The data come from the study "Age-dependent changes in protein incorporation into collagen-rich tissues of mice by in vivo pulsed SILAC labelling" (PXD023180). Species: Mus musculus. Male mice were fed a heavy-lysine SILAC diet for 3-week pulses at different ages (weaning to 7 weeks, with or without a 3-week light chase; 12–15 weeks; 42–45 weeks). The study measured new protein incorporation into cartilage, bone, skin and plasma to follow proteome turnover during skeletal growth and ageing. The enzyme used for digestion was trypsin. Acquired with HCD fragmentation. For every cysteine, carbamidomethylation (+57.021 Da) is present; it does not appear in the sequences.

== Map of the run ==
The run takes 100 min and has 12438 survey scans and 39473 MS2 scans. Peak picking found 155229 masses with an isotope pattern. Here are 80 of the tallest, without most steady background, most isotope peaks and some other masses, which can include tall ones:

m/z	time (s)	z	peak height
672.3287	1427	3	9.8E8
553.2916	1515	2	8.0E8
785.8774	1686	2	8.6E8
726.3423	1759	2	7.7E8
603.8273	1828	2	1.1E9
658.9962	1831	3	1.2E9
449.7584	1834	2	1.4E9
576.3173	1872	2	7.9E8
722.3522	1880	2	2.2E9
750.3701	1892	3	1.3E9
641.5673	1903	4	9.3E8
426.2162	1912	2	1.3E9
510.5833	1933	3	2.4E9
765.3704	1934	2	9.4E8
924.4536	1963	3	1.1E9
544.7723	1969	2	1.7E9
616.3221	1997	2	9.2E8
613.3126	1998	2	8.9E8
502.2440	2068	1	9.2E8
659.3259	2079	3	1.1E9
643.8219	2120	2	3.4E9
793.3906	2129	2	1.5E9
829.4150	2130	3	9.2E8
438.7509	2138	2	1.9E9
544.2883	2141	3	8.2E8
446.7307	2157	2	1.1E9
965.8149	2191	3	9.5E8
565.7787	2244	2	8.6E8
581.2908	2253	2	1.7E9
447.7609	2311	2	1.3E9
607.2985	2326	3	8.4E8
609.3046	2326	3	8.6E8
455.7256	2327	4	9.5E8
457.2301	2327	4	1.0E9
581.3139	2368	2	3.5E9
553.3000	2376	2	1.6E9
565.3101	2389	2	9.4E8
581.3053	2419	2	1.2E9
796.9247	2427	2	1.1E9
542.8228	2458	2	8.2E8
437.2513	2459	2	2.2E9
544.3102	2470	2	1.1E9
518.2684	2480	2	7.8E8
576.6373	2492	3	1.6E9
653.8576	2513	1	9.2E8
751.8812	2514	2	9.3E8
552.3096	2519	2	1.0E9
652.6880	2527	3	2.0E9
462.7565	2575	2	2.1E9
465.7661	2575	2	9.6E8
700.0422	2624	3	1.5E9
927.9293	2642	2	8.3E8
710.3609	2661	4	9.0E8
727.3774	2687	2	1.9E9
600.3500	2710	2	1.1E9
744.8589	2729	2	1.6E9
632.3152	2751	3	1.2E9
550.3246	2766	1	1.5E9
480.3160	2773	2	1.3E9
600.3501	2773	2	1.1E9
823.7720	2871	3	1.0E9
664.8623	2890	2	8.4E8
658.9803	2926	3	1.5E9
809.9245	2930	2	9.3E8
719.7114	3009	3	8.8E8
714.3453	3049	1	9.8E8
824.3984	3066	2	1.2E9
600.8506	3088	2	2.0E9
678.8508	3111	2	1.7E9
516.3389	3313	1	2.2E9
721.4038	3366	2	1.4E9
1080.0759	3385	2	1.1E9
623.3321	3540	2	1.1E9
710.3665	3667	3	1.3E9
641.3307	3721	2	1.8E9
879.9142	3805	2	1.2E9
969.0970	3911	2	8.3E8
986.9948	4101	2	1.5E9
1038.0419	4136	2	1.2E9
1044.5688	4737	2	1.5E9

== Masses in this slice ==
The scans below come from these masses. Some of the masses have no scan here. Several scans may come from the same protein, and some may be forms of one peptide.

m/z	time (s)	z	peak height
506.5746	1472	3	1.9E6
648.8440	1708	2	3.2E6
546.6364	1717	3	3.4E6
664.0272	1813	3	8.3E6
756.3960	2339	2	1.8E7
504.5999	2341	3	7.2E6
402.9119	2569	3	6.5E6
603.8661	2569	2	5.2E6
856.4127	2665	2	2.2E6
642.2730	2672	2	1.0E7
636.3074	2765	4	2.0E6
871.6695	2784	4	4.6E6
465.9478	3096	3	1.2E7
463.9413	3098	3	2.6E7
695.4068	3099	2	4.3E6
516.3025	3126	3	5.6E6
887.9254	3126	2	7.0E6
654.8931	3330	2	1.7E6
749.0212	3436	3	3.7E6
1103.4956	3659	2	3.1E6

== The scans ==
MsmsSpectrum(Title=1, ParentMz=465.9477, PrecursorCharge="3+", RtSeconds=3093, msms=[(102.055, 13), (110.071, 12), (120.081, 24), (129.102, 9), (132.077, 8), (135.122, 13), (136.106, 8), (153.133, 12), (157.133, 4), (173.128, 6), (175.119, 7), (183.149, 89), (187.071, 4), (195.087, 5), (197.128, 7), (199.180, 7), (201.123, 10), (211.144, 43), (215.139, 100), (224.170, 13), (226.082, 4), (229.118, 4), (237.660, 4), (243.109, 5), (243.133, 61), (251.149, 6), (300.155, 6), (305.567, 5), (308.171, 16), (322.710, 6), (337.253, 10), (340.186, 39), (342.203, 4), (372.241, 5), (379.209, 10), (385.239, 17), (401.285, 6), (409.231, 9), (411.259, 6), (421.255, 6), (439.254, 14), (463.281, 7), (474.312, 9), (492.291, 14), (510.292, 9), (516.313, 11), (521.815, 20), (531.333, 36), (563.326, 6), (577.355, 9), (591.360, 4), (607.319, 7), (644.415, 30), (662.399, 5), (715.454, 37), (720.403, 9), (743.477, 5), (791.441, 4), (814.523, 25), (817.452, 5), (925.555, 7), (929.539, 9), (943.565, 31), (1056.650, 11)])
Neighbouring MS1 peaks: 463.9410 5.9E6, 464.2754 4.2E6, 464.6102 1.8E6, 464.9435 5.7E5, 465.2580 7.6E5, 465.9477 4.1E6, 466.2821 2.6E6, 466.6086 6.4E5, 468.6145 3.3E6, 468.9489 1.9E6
Explained peaks: 153.133 is y1, 224.170 is y2, 337.253 is y3, 474.312 is y4, 237.660 is y4^2, 531.333 is y5, 644.415 is y6, 322.710 is y6^2, 715.454 is y7, 814.523 is y8, 943.565 is y9, 1056.650 is y10, 577.355 is y11^2, 385.239 is y11^3, 243.133 is b2, 340.186 is b3, 135.122 is y1-H2O, 136.106 is y1-NH3, 925.555 is y9-H2O, 463.281 is y9-H2O^2, 215.139 is a2, 183.149 is int(PL-CO), 195.087 is int(GH), 201.123 is int(EV-CO), 211.144 is int(PL), 229.118 is int(EV), 251.149 is int(HL), 300.155 is int(EVA), 308.171 is int(LGH), 342.203 is int(LEV), 379.209 is int(ALGH), 421.255 is int(LGHL), 439.254 is int(PLEV), 510.292 is int(PLEVA), 102.055 is immonium E, 110.071 is immonium H
Likeliest peptide: IEPLEVALGHLAK[+6.0201], very strong
Source protein: Titin (Ttn, A2ASS6)

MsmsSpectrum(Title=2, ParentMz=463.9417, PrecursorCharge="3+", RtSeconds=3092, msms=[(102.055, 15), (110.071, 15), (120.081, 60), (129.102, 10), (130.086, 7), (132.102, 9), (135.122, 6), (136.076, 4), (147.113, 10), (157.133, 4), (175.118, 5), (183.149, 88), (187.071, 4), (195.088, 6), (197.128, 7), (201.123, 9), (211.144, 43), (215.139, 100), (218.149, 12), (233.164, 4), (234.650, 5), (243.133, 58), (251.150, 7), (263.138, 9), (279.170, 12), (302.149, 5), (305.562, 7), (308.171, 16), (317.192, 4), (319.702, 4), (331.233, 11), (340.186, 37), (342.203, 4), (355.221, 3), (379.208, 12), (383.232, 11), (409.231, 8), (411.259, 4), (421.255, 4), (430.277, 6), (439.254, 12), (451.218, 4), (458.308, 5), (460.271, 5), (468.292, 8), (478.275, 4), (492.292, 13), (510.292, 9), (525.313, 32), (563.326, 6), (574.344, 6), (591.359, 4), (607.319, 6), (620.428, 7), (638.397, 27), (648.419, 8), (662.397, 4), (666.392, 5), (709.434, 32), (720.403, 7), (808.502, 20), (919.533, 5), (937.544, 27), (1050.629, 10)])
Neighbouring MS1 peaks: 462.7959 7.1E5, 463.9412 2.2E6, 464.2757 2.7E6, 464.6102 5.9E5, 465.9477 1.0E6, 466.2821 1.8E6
Against scan 1, this peptide measures about 6.02 Da lighter. The peaks in common include that scan's b2 and b3. Moved by the same mass, divided by the ion's charge: scan 1's y1 to 147.113, y2 to 218.149, y3 to 331.233, y4 to 468.292, y4^2 to 234.650.
Explained peaks: 147.113 is y1, 218.149 is y2, 331.233 is y3, 468.292 is y4, 234.650 is y4^2, 525.313 is y5, 638.397 is y6, 319.702 is y6^2, 709.434 is y7, 355.221 is y7^2, 808.502 is y8, 937.544 is y9, 1050.629 is y10, 574.344 is y11^2, 383.232 is y11^3, 243.133 is b2, 340.186 is b3, 129.102 is y1-H2O, 130.086 is y1-NH3, 201.123 is y2-NH3, 919.533 is y9-H2O, 460.271 is y9-H2O^2, 215.139 is a2, 183.149 is int(PL-CO), 195.088 is int(GH), 211.144 is int(PL), 251.150 is int(HL), 308.171 is int(LGH), 342.203 is int(LEV), 379.208 is int(ALGH), 421.255 is int(LGHL), 439.254 is int(PLEV), 510.292 is int(PLEVA), 102.055 is immonium E, 110.071 is immonium H
Likeliest peptide: IEPLEVALGHLAK, very strong
Source protein: Titin (Ttn, A2ASS6)

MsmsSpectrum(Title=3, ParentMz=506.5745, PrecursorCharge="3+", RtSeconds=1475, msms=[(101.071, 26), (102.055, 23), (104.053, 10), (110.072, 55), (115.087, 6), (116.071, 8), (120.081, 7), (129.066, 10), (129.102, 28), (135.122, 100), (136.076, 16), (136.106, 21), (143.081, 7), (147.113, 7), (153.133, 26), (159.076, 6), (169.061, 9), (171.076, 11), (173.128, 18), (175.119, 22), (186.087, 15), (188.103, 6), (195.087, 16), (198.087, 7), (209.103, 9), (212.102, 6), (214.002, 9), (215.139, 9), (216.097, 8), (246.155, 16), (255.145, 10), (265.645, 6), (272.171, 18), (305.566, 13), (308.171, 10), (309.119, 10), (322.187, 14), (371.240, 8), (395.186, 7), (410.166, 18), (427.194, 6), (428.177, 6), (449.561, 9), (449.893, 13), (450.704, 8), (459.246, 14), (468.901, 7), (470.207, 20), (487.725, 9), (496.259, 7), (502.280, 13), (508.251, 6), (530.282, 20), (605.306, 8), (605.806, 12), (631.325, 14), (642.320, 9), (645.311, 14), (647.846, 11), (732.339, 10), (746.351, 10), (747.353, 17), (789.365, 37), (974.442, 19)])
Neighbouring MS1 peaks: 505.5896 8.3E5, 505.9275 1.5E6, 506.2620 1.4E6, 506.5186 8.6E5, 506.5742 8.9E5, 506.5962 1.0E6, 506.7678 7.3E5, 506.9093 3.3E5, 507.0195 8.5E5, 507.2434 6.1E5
Explained peaks: 175.119 is y1, 322.187 is y2, 459.246 is y3, 530.282 is y4, 265.645 is y4^2, 645.311 is y5, 732.339 is y6, 789.365 is y7, 395.186 is y7^2, 974.442 is y9, 487.725 is y9^2, 216.097 is b2, 450.704 is y8-NH3^2, 198.087 is b2-H2O, 427.194 is b4-H2O, 428.177 is b4-NH3, 101.071 is a1, 188.103 is a2, 110.072 is immonium H, 120.081 is immonium F
Likeliest peptide: QSQTVGQGSDAHFR, very strong
Source protein: Titin (Ttn, A2ASS6)

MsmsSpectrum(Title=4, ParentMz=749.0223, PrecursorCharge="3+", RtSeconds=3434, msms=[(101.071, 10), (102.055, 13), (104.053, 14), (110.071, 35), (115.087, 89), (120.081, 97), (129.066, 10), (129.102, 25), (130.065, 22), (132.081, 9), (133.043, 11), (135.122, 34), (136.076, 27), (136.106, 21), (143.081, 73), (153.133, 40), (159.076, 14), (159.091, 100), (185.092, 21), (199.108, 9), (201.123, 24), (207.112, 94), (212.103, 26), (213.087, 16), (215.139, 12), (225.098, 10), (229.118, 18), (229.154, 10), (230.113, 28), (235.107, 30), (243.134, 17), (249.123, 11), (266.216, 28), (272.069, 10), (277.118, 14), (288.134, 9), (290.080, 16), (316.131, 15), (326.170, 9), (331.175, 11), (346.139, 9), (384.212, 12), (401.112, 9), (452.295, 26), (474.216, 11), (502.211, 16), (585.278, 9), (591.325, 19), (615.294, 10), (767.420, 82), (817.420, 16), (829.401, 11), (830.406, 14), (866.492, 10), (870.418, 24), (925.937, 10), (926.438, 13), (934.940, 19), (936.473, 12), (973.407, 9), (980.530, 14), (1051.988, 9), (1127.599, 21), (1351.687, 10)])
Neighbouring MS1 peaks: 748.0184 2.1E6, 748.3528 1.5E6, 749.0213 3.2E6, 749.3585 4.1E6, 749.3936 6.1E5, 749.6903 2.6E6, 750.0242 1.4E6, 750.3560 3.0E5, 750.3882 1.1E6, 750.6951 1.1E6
Explained peaks: 153.133 is y1, 266.216 is y2, 452.295 is y3, 767.420 is y6, 384.212 is y6^2, 866.492 is y7, 980.530 is y8, 1127.599 is y9, 1351.687 is y11, 870.418 is y14^2, 934.940 is y15^2, 1051.988 is y17^2, 143.081 is b2, 230.113 is b3, 135.122 is y1-H2O, 136.106 is y1-NH3, 925.937 is y15-H2O^2, 212.103 is b3-H2O, 115.087 is a2, 159.076 is int(AS), 185.092 is int(PS), 201.123 is int(EV-CO), 207.112 is int(SF-CO), 225.098 is int(SH), 229.118 is int(EV), 235.107 is int(SF), 249.123 is int(FE-CO), 272.069 is int(EC-H2O), 277.118 is int(FE), 290.080 is int(EC), 316.131 is int(PSM), 502.211 is int(PSMW), 615.294 is int(PSMWL), 102.055 is immonium E, 104.053 is immonium M, 110.071 is immonium H, 120.081 is immonium F, 133.043 is immonium C(cam), 159.091 is immonium W, 926.438 is y15-H2O^2 13C
Likeliest peptide: AASFECEVSHFNVPSMWLK[+6.0201], very strong
Source protein: Titin (Ttn, A2ASS6)

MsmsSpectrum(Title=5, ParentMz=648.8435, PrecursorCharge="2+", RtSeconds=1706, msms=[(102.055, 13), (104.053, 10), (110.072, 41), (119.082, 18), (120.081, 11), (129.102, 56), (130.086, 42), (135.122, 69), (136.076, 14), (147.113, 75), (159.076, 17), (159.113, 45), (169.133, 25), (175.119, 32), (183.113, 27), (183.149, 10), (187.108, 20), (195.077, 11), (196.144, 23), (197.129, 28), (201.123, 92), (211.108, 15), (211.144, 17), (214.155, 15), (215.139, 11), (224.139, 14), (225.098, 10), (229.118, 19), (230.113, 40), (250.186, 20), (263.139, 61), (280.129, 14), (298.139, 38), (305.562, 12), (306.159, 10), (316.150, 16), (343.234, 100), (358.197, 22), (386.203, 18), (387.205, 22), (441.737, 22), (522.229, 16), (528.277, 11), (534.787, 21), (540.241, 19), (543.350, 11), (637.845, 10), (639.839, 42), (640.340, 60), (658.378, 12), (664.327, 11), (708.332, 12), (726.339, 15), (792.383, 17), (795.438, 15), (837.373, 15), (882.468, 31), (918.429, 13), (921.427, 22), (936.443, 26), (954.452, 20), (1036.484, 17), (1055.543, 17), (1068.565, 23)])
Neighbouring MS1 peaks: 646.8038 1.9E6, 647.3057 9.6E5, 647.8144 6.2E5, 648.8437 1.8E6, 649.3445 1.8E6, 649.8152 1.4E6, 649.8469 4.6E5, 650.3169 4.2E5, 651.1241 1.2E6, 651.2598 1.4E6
Explained peaks: 147.113 is y1, 343.234 is y3, 543.350 is y5, 658.378 is y6, 795.438 is y7, 882.468 is y8, 441.737 is y8^2, 1068.565 is y10, 534.787 is y10^2, 229.118 is b2, 316.150 is b3, 954.452 is b9, 129.102 is y1-H2O, 130.086 is y1-NH3, 211.108 is b2-H2O, 298.139 is b3-H2O, 837.373 is b8-H2O, 936.443 is b9-H2O, 102.055 is a1, 201.123 is a2, 639.839 is precursor-H2O^2, 159.113 is int(VS-CO), 169.133 is int(VP-CO), 187.108 is int(VS), 197.129 is int(VP), 225.098 is int(SH), 110.072 is immonium H, 640.340 is precursor-H2O^2 13C
Likeliest peptide: EVSVSHDTVPVK, very strong
Source protein: Titin (Ttn, A2ASS6)

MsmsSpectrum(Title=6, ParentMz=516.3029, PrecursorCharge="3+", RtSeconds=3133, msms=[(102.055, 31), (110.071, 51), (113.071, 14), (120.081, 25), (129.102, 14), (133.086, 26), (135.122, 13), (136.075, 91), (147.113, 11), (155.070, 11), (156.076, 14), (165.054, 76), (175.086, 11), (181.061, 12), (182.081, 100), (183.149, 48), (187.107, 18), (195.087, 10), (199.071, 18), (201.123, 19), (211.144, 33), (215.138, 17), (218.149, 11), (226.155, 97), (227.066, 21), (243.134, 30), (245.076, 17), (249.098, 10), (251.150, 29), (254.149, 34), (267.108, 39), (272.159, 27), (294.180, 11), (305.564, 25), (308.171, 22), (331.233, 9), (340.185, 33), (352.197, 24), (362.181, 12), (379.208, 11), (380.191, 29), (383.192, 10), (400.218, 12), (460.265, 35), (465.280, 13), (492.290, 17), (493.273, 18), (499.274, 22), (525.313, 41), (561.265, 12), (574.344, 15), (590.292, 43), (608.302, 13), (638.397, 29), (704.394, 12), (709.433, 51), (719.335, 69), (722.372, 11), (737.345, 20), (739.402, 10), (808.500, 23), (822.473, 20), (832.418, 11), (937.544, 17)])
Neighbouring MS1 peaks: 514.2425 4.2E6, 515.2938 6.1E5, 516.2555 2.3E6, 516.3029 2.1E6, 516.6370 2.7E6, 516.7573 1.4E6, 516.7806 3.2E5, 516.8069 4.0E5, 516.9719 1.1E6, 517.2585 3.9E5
Relative to scan 2, this peptide measures about 157.08 Da heavier. Shared peaks include scan 2's y2, y3, y5, y6, y7, y8, y9 and y11^2. Shifted by that mass: that scan's b2 to 400.218 (b3 here).
Explained peaks: 147.113 is y1, 218.149 is y2, 331.233 is y3, 525.313 is y5, 638.397 is y6, 709.433 is y7, 808.500 is y8, 937.544 is y9, 574.344 is y11^2, 400.218 is b3, 739.402 is b6, 129.102 is y1-H2O, 201.123 is y2-NH3, 460.265 is y9-H2O^2, 254.149 is b2-NH3, 383.192 is b3-NH3, 722.372 is b6-NH3, 308.171 is int(LGH), 340.185 is int(IEP), 379.208 is int(ALGH), 102.055 is immonium E, 110.071 is immonium H
Likeliest peptide: R[+0.9840]IEPLEVALGHLAK, strong
Source protein: Titin (Ttn, A2ASS6)

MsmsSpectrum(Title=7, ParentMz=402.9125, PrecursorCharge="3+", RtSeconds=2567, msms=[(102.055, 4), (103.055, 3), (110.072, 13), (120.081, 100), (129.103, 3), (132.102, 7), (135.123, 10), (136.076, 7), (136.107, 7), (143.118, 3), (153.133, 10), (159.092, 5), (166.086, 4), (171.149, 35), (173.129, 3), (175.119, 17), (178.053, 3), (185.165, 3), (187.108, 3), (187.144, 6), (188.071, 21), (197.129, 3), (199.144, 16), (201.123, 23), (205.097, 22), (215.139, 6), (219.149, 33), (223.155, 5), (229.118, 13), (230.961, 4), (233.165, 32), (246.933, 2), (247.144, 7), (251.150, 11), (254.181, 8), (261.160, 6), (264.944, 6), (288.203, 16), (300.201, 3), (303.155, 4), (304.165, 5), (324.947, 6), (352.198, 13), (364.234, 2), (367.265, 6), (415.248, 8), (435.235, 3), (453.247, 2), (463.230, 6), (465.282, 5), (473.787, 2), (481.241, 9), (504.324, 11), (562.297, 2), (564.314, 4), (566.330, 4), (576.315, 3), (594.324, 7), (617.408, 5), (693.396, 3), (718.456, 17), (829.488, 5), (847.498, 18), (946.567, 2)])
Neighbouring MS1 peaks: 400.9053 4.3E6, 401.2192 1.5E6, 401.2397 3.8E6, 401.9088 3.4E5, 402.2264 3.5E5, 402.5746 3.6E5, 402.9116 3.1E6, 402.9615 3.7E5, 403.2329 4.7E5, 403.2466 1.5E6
Explained peaks: 153.133 is y1, 254.181 is y2, 367.265 is y3, 504.324 is y4, 617.408 is y5, 718.456 is y6, 847.498 is y7, 946.567 is y8, 473.787 is y8^2, 261.160 is b2, 135.123 is y1-H2O, 136.107 is y1-NH3, 300.201 is y5-H2O^2, 829.488 is y7-H2O, 415.248 is y7-H2O^2, 233.165 is a2, 187.144 is int(TL-CO), 197.129 is int(TL-H2O), 201.123 is int(VE-CO), 215.139 is int(TL), 219.149 is int(FV-CO), 223.155 is int(LH-CO), 229.118 is int(VE), 247.144 is int(FV), 251.150 is int(LH), 352.198 is int(TLH), 364.234 is int(LHI), 465.282 is int(TLHI), 481.241 is int(ETLH), 102.055 is immonium E, 110.072 is immonium H, 120.081 is immonium F
Likeliest peptide: LFVETLHITK[+6.0201], very strong
Source protein: Titin (Ttn, A2ASS6)

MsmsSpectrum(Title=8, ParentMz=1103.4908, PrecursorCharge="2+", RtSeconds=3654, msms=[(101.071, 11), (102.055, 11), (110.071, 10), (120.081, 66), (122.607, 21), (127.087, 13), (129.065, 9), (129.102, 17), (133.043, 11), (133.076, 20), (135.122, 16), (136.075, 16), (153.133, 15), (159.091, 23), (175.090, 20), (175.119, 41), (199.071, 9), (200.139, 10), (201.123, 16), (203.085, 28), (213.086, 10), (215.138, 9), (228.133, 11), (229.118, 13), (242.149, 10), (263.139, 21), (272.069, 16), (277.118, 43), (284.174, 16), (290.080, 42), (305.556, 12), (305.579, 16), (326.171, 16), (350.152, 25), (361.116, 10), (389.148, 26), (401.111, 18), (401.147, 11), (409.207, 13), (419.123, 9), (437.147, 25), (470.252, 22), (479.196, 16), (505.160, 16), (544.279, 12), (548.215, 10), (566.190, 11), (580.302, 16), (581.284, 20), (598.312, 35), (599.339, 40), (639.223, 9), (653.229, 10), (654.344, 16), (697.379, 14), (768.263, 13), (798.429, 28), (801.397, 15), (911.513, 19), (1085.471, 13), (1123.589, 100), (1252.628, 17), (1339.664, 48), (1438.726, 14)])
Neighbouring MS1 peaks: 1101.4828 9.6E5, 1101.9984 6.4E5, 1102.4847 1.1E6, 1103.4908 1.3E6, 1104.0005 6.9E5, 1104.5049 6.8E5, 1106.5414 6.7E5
Explained peaks: 153.133 is y1, 284.174 is y2, 470.252 is y3, 598.312 is y4, 697.379 is y5, 798.429 is y6, 911.513 is y7, 1123.589 is y9, 1252.628 is y10, 1339.664 is y11, 1438.726 is y12, 203.085 is b2, 350.152 is b3, 479.196 is b4, 639.223 is b5, 768.263 is b6, 135.122 is y1-H2O, 580.302 is y4-H2O, 581.284 is y4-NH3, 175.090 is a2, 200.139 is int(VQ-CO), 201.123 is int(TV), 213.086 is int(PD), 215.138 is int(IT), 228.133 is int(VQ), 229.118 is int(EV), 272.069 is int(EC-H2O), 277.118 is int(FE), 290.080 is int(EC), 326.171 is int(PDI), 389.148 is int(CEV), 401.111 is int(ECE-H2O), 419.123 is int(ECE), 437.147 is int(FEC), 566.190 is int(FECE), 654.344 is int(PDITVQ), 101.071 is immonium Q, 102.055 is immonium E, 120.081 is immonium F, 133.043 is immonium C(cam), 159.091 is immonium W
Likeliest peptide: AMFECEVSEPDITVQWMK[+6.0201], strong
Source protein: Titin (Ttn, A2ASS6)

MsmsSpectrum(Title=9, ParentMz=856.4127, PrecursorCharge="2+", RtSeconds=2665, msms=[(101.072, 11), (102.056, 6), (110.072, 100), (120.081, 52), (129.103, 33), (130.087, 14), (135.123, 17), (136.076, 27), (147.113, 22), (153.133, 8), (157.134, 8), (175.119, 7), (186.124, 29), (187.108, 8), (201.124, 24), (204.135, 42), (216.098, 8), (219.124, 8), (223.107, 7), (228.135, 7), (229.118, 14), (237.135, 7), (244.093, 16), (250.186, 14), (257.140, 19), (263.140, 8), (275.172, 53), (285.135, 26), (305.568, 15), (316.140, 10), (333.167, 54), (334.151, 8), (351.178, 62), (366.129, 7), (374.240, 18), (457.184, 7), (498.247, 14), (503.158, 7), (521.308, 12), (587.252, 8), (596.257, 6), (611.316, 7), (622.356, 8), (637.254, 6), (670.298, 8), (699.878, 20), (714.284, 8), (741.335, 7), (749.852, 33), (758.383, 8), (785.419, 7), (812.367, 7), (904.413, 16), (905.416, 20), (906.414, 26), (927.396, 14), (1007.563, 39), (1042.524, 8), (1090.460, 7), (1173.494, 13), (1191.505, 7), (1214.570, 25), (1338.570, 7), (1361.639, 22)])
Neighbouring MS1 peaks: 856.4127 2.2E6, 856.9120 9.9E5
Explained peaks: 147.113 is y1, 204.135 is y2, 275.172 is y3, 374.240 is y4, 521.308 is y5, 622.356 is y6, 785.419 is y7, 1042.524 is y10, 1214.570 is y12, 1361.639 is y13, 749.852 is y14^2, 351.178 is b3, 498.247 is b4, 670.298 is b6, 741.335 is b7, 812.367 is b8, 927.396 is b9, 1090.460 is b10, 1191.505 is b11, 596.257 is b11^2, 1338.570 is b12, 129.103 is y1-H2O, 130.087 is y1-NH3, 187.108 is y2-NH3, 333.167 is b3-H2O, 334.151 is b3-NH3, 1173.494 is b11-H2O, 587.252 is b11-H2O^2, 186.124 is a2, 228.135 is int(VAG), 237.135 is int(VH), 244.093 is int(GDA), 257.140 is int(HF-CO), 285.135 is int(HF), 457.184 is int(HFGD), 110.072 is immonium H, 120.081 is immonium F, 136.076 is immonium Y
Likeliest peptide: NVHFGDAADYTFVAGK, strong
Source protein: Titin (Ttn, A2ASS6)

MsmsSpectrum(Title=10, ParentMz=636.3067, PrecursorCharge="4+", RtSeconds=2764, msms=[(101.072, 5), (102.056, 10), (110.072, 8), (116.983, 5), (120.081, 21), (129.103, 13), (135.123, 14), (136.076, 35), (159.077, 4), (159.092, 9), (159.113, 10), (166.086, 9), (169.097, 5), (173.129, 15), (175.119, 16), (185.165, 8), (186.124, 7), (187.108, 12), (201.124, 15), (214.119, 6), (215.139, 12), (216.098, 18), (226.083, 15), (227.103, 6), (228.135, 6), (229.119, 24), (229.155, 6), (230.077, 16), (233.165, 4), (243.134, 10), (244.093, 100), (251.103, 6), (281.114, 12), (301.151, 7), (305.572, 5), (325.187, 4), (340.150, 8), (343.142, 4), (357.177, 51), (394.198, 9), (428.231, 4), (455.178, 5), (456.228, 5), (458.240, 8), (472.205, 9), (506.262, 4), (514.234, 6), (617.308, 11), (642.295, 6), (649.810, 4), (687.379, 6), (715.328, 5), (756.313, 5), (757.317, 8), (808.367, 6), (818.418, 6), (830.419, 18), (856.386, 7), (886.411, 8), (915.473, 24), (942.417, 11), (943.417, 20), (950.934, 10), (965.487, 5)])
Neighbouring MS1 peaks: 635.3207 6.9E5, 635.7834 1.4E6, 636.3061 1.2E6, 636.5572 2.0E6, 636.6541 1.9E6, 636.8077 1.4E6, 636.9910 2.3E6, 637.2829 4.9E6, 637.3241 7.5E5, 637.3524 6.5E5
Explained peaks: 175.119 is y1, 514.234 is y4, 642.295 is y5, 649.810 is y11^2, 715.328 is y12^2, 808.367 is y13^2, 886.411 is y15^2, 950.934 is y16^2, 187.108 is b2, 942.417 is y16-NH3^2, 169.097 is b2-H2O, 159.113 is a2, 101.072 is immonium Q, 102.056 is immonium E, 110.072 is immonium H, 159.092 is immonium W
Likeliest peptide: VSLENVEGVWMKDGQEVQHSDR, strong
Source protein: Titin (Ttn, A2ASS6)

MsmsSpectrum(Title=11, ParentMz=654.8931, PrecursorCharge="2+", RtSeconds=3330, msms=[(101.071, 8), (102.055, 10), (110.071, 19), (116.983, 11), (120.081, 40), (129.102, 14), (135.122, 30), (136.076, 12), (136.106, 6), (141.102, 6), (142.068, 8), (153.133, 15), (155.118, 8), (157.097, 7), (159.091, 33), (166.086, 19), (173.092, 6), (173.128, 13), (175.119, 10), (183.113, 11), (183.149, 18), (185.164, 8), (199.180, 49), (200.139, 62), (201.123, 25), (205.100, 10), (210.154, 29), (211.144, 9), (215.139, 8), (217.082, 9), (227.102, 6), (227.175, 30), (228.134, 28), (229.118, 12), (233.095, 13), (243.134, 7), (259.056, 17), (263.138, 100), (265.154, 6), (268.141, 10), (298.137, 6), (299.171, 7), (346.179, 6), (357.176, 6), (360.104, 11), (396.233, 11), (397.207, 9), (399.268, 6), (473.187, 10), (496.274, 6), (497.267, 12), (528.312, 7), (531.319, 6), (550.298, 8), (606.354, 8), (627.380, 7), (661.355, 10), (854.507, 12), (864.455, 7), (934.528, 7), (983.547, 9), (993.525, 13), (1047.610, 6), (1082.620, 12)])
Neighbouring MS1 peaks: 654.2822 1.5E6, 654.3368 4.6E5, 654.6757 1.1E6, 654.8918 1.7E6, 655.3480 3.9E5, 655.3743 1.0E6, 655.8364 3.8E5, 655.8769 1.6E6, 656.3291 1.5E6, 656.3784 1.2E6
Explained peaks: 153.133 is y1, 399.268 is y3, 528.312 is y4, 627.380 is y5, 854.507 is y8, 983.547 is y9, 1082.620 is y10, 227.175 is b2, 135.122 is y1-H2O, 136.106 is y1-NH3, 199.180 is a2, 228.134 is int(GAV), 357.176 is int(VEGA), 102.055 is immonium E, 120.081 is immonium F
Likeliest peptide: LIVEGAVVEFVK[+6.0201], strong
Source protein: Titin (Ttn, A2ASS6)

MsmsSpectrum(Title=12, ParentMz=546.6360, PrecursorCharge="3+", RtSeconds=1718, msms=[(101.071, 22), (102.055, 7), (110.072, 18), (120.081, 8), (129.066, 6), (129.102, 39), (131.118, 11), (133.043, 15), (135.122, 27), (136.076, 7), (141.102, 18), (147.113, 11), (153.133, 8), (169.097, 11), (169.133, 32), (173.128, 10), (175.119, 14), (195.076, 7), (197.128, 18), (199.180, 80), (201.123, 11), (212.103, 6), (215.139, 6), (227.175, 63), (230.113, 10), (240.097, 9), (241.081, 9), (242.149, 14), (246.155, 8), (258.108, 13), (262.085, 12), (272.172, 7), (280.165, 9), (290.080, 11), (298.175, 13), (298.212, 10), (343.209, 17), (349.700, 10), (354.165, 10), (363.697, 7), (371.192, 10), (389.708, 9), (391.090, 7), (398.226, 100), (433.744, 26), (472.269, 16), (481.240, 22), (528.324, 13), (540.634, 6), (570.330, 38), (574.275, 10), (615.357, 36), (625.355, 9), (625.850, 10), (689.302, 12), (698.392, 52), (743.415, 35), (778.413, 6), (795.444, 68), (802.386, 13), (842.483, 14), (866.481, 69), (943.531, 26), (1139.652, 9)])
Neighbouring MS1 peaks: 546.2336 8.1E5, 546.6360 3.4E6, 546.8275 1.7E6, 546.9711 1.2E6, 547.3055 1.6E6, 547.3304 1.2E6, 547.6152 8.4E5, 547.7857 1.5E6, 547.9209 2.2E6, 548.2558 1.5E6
Explained peaks: 175.119 is y1, 246.155 is y2, 343.209 is y3, 528.324 is y5, 615.357 is y6, 743.415 is y7, 842.483 is y8, 943.531 is y9, 472.269 is y9^2, 1139.652 is y11, 570.330 is y11^2, 258.108 is b2, 371.192 is b3, 363.697 is y7-NH3^2, 625.355 is y12-H2O^2, 625.850 is y12-NH3^2, 240.097 is b2-H2O, 241.081 is b2-NH3, 354.165 is b3-NH3, 481.240 is b4-H2O, 778.413 is b7-H2O, 101.071 is a1, 230.113 is a2, 540.634 is precursor-H2O^3, 280.165 is int(PVT-H2O), 298.175 is int(PVT), 102.055 is immonium E
Likeliest peptide: QELQPVTVQSGKPAR, very strong
Source protein: Titin (Ttn, A2ASS6)

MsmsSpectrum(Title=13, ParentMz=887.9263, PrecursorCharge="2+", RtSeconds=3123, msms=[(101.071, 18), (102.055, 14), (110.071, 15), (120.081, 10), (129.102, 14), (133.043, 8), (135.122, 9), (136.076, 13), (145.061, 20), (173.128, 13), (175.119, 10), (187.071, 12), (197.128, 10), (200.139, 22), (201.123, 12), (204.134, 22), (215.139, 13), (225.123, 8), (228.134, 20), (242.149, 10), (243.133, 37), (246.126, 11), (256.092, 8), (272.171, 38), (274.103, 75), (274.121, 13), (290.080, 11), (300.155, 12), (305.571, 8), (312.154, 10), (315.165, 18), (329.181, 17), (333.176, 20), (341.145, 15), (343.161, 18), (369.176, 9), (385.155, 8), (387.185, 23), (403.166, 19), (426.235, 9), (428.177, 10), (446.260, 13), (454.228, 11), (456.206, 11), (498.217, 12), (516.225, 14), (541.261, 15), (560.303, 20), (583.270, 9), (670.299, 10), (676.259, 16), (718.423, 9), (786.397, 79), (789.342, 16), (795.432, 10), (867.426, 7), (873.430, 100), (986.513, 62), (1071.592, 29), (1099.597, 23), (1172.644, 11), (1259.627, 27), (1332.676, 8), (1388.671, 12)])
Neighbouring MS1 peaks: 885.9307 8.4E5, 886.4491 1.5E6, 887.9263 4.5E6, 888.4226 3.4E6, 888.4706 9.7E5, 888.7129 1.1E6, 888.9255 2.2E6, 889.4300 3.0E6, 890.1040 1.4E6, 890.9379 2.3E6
Explained peaks: 204.134 is y2, 333.176 is y3, 446.260 is y4, 560.303 is y5, 786.397 is y7, 873.430 is y8, 986.513 is y9, 1099.597 is y10, 1259.627 is y11, 1388.671 is y12, 145.061 is b2, 274.103 is b3, 387.185 is b4, 516.225 is b5, 676.259 is b6, 789.342 is b7, 129.102 is y1-H2O, 315.165 is y3-H2O, 256.092 is b3-H2O, 369.176 is b4-H2O, 498.217 is b5-H2O, 173.128 is int(IS-CO), 187.071 is int(GE), 200.139 is int(NI-CO), 201.123 is int(IS), 215.139 is int(EL-CO), 225.123 is int(EL-H2O), 228.134 is int(NI), 243.133 is int(EL), 246.126 is int(CI-CO), 274.121 is int(CI), 290.080 is int(EC), 300.155 is int(GEL), 341.145 is int(PEN), 385.155 is int(LEC-H2O), 403.166 is int(LEC), 428.177 is int(SPEN), 454.228 is int(PENI), 583.270 is int(PENIE), 102.055 is immonium E, 133.043 is immonium C(cam)
Likeliest peptide: SGELECIISPENIEGK, very strong
Source protein: Titin (Ttn, A2ASS6)

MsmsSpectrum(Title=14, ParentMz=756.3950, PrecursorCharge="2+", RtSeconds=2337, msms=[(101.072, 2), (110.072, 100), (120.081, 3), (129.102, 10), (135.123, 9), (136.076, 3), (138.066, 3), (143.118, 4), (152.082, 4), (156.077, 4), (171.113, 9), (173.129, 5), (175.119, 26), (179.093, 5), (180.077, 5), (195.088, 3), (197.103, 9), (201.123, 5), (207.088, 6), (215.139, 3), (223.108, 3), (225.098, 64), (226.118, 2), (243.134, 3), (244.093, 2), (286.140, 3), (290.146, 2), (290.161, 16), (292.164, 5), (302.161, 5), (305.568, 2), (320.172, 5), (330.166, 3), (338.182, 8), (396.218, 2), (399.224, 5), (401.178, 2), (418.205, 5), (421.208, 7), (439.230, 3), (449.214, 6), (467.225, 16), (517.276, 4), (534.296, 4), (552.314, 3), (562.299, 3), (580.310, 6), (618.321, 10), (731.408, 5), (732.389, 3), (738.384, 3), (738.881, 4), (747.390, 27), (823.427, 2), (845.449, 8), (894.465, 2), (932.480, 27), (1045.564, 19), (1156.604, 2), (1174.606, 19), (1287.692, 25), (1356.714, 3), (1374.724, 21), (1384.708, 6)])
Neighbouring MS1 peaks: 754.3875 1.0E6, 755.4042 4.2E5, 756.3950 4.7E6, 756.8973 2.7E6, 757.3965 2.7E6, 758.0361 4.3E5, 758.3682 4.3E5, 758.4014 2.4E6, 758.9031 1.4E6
Explained peaks: 175.119 is y1, 290.146 is y2, 418.205 is y3, 517.276 is y4, 618.321 is y5, 731.408 is y6, 845.449 is y7, 932.480 is y8, 1045.564 is y9, 1174.606 is y10, 1287.692 is y11, 1374.724 is y12, 225.098 is b2, 338.182 is b3, 467.225 is b4, 580.310 is b5, 894.465 is b8, 401.178 is y3-NH3, 1156.604 is y10-H2O, 1356.714 is y12-H2O, 207.088 is b2-H2O, 320.172 is b3-H2O, 449.214 is b4-H2O, 562.299 is b5-H2O, 197.103 is a2, 439.230 is a4, 552.314 is a5, 747.390 is precursor-H2O^2, 173.129 is int(SL-CO), 201.123 is int(SL), 215.139 is int(LT), 243.134 is int(LE), 244.093 is int(QD), 330.166 is int(SLE), 101.072 is immonium Q, 110.072 is immonium H
Likeliest peptide: HSLELSNLTVQDR, very strong
Source protein: Titin (Ttn, A2ASS6)

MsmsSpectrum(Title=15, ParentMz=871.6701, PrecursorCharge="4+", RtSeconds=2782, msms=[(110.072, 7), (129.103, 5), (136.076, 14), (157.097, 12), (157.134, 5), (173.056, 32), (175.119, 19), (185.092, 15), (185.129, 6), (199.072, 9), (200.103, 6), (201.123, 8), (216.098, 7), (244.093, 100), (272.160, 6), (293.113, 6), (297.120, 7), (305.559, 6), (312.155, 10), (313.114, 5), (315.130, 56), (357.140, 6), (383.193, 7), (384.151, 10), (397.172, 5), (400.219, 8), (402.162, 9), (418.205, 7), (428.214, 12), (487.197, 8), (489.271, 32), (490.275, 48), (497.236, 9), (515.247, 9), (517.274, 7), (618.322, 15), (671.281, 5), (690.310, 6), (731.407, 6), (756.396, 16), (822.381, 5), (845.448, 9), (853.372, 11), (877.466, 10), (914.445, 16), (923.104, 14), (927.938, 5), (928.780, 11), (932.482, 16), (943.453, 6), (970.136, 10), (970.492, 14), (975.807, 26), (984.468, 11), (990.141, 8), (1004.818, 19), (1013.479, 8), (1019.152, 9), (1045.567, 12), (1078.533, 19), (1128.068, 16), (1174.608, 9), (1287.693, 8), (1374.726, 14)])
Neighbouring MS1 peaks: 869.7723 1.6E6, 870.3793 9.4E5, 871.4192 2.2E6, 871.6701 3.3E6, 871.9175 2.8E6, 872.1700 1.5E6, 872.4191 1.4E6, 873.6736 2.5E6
Explained peaks: 175.119 is y1, 418.205 is y3, 517.274 is y4, 618.322 is y5, 731.407 is y6, 845.448 is y7, 932.482 is y8, 1045.567 is y9, 1174.608 is y10, 1287.693 is y11, 1374.726 is y12, 756.396 is y13^2, 877.466 is y15^2, 970.492 is y17^2, 1078.533 is y19^2, 1128.068 is y20^2, 173.056 is b2, 244.093 is b3, 315.130 is b4, 428.214 is b5, 515.247 is b6, 297.120 is b4-H2O, 497.236 is b6-H2O, 216.098 is a3, 400.219 is a5, 157.097 is int(SP-CO), 157.134 is int(AL-CO), 185.092 is int(SP), 185.129 is int(AL), 200.103 is int(GAA), 201.123 is int(LS), 272.160 is int(ALS), 397.172 is int(PSPD), 110.072 is immonium H
Likeliest peptide: DGAALSPSPDCRVTDADNKHSLELSNLTVQDR selected as M+2, very strong
Source protein: Titin (Ttn, A2ASS6)

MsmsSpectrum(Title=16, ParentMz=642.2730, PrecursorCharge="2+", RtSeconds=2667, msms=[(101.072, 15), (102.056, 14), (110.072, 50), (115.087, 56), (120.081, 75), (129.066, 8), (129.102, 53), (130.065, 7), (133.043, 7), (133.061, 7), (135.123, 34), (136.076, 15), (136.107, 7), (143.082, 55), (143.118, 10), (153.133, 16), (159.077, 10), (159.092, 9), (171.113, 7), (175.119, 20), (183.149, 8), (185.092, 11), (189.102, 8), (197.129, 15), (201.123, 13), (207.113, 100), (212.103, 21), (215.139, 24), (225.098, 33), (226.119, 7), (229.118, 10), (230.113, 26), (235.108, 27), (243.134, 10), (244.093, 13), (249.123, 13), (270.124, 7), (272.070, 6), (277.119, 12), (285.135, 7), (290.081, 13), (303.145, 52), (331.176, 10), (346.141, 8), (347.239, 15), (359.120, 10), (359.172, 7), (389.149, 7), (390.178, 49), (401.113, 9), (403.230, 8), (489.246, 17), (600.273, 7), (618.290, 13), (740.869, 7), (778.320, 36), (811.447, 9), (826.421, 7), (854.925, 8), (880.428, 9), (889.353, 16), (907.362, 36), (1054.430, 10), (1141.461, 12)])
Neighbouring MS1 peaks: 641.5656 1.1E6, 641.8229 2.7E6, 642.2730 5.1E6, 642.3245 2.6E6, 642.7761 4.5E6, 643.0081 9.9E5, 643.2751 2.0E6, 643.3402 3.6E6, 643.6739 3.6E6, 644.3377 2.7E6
Against scan 4, this peptide measures about 961.51 Da lighter. The peaks in common include that scan's b2 and b3. Shifted by that mass: scan 4's y11 to 390.178 (y3 here).
Explained peaks: 303.145 is y2, 390.178 is y3, 489.246 is y4, 618.290 is y5, 778.320 is y6, 907.362 is y7, 1054.430 is y8, 1141.461 is y9, 143.082 is b2, 230.113 is b3, 285.135 is y2-H2O, 600.273 is y5-H2O, 889.353 is y7-H2O, 212.103 is b3-H2O, 359.172 is b4-H2O, 115.087 is a2, 159.077 is int(AS), 201.123 is int(EV-CO), 207.113 is int(SF-CO), 225.098 is int(SH), 229.118 is int(EV), 235.108 is int(SF), 249.123 is int(FE-CO), 272.070 is int(EC-H2O), 277.119 is int(FE), 290.081 is int(EC), 389.149 is int(CEV), 102.056 is immonium E, 110.072 is immonium H, 120.081 is immonium F, 133.043 is immonium C(cam)
Likeliest peptide: AASFECEVSHF, very strong
Source protein: Titin (Ttn, A2ASS6)

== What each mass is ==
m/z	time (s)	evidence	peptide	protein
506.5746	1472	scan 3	QSQTVGQGSDAHFR	Ttn
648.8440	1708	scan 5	EVSVSHDTVPVK	Ttn
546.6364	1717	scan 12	QELQPVTVQSGKPAR	Ttn
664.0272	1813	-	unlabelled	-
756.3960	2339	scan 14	HSLELSNLTVQDR	Ttn
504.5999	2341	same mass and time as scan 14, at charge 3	HSLELSNLTVQDR	Ttn
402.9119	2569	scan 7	LFVETLHITK[+6.0201]	Ttn
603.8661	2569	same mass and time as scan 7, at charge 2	LFVETLHITK[+6.0201]	Ttn
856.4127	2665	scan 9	NVHFGDAADYTFVAGK	Ttn
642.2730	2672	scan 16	AASFECEVSHF	Ttn
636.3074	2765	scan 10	VSLENVEGVWMKDGQEVQHSDR	Ttn
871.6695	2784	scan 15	DGAALSPSPDCRVTDADNKHSLELSNLTVQDR selected as M+2	Ttn
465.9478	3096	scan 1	IEPLEVALGHLAK[+6.0201]	Ttn
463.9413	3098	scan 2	IEPLEVALGHLAK	Ttn
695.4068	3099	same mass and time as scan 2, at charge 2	IEPLEVALGHLAK	Ttn
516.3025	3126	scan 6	R[+0.9840]IEPLEVALGHLAK	Ttn
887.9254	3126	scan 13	SGELECIISPENIEGK	Ttn
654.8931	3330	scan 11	LIVEGAVVEFVK[+6.0201]	Ttn
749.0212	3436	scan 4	AASFECEVSHFNVPSMWLK[+6.0201]	Ttn
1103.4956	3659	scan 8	AMFECEVSEPDITVQWMK[+6.0201]	Ttn

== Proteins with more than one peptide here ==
- Scans 1, 2, 3, 4, 5, 6, 7, 8, 9, 10, 11, 12, 13, 14, 15 and 16: 15 peptides of Titin (Ttn, A2ASS6). These scans cover residues 2091-2104, 2266-2277, 2289-2304, 2385-2406, 2821-2832, 2883-2892, 2904-2922, 3035-3050, 3081-3098, 3249-3263, 4349-4362 and 4475-4506 of its 35213 residues.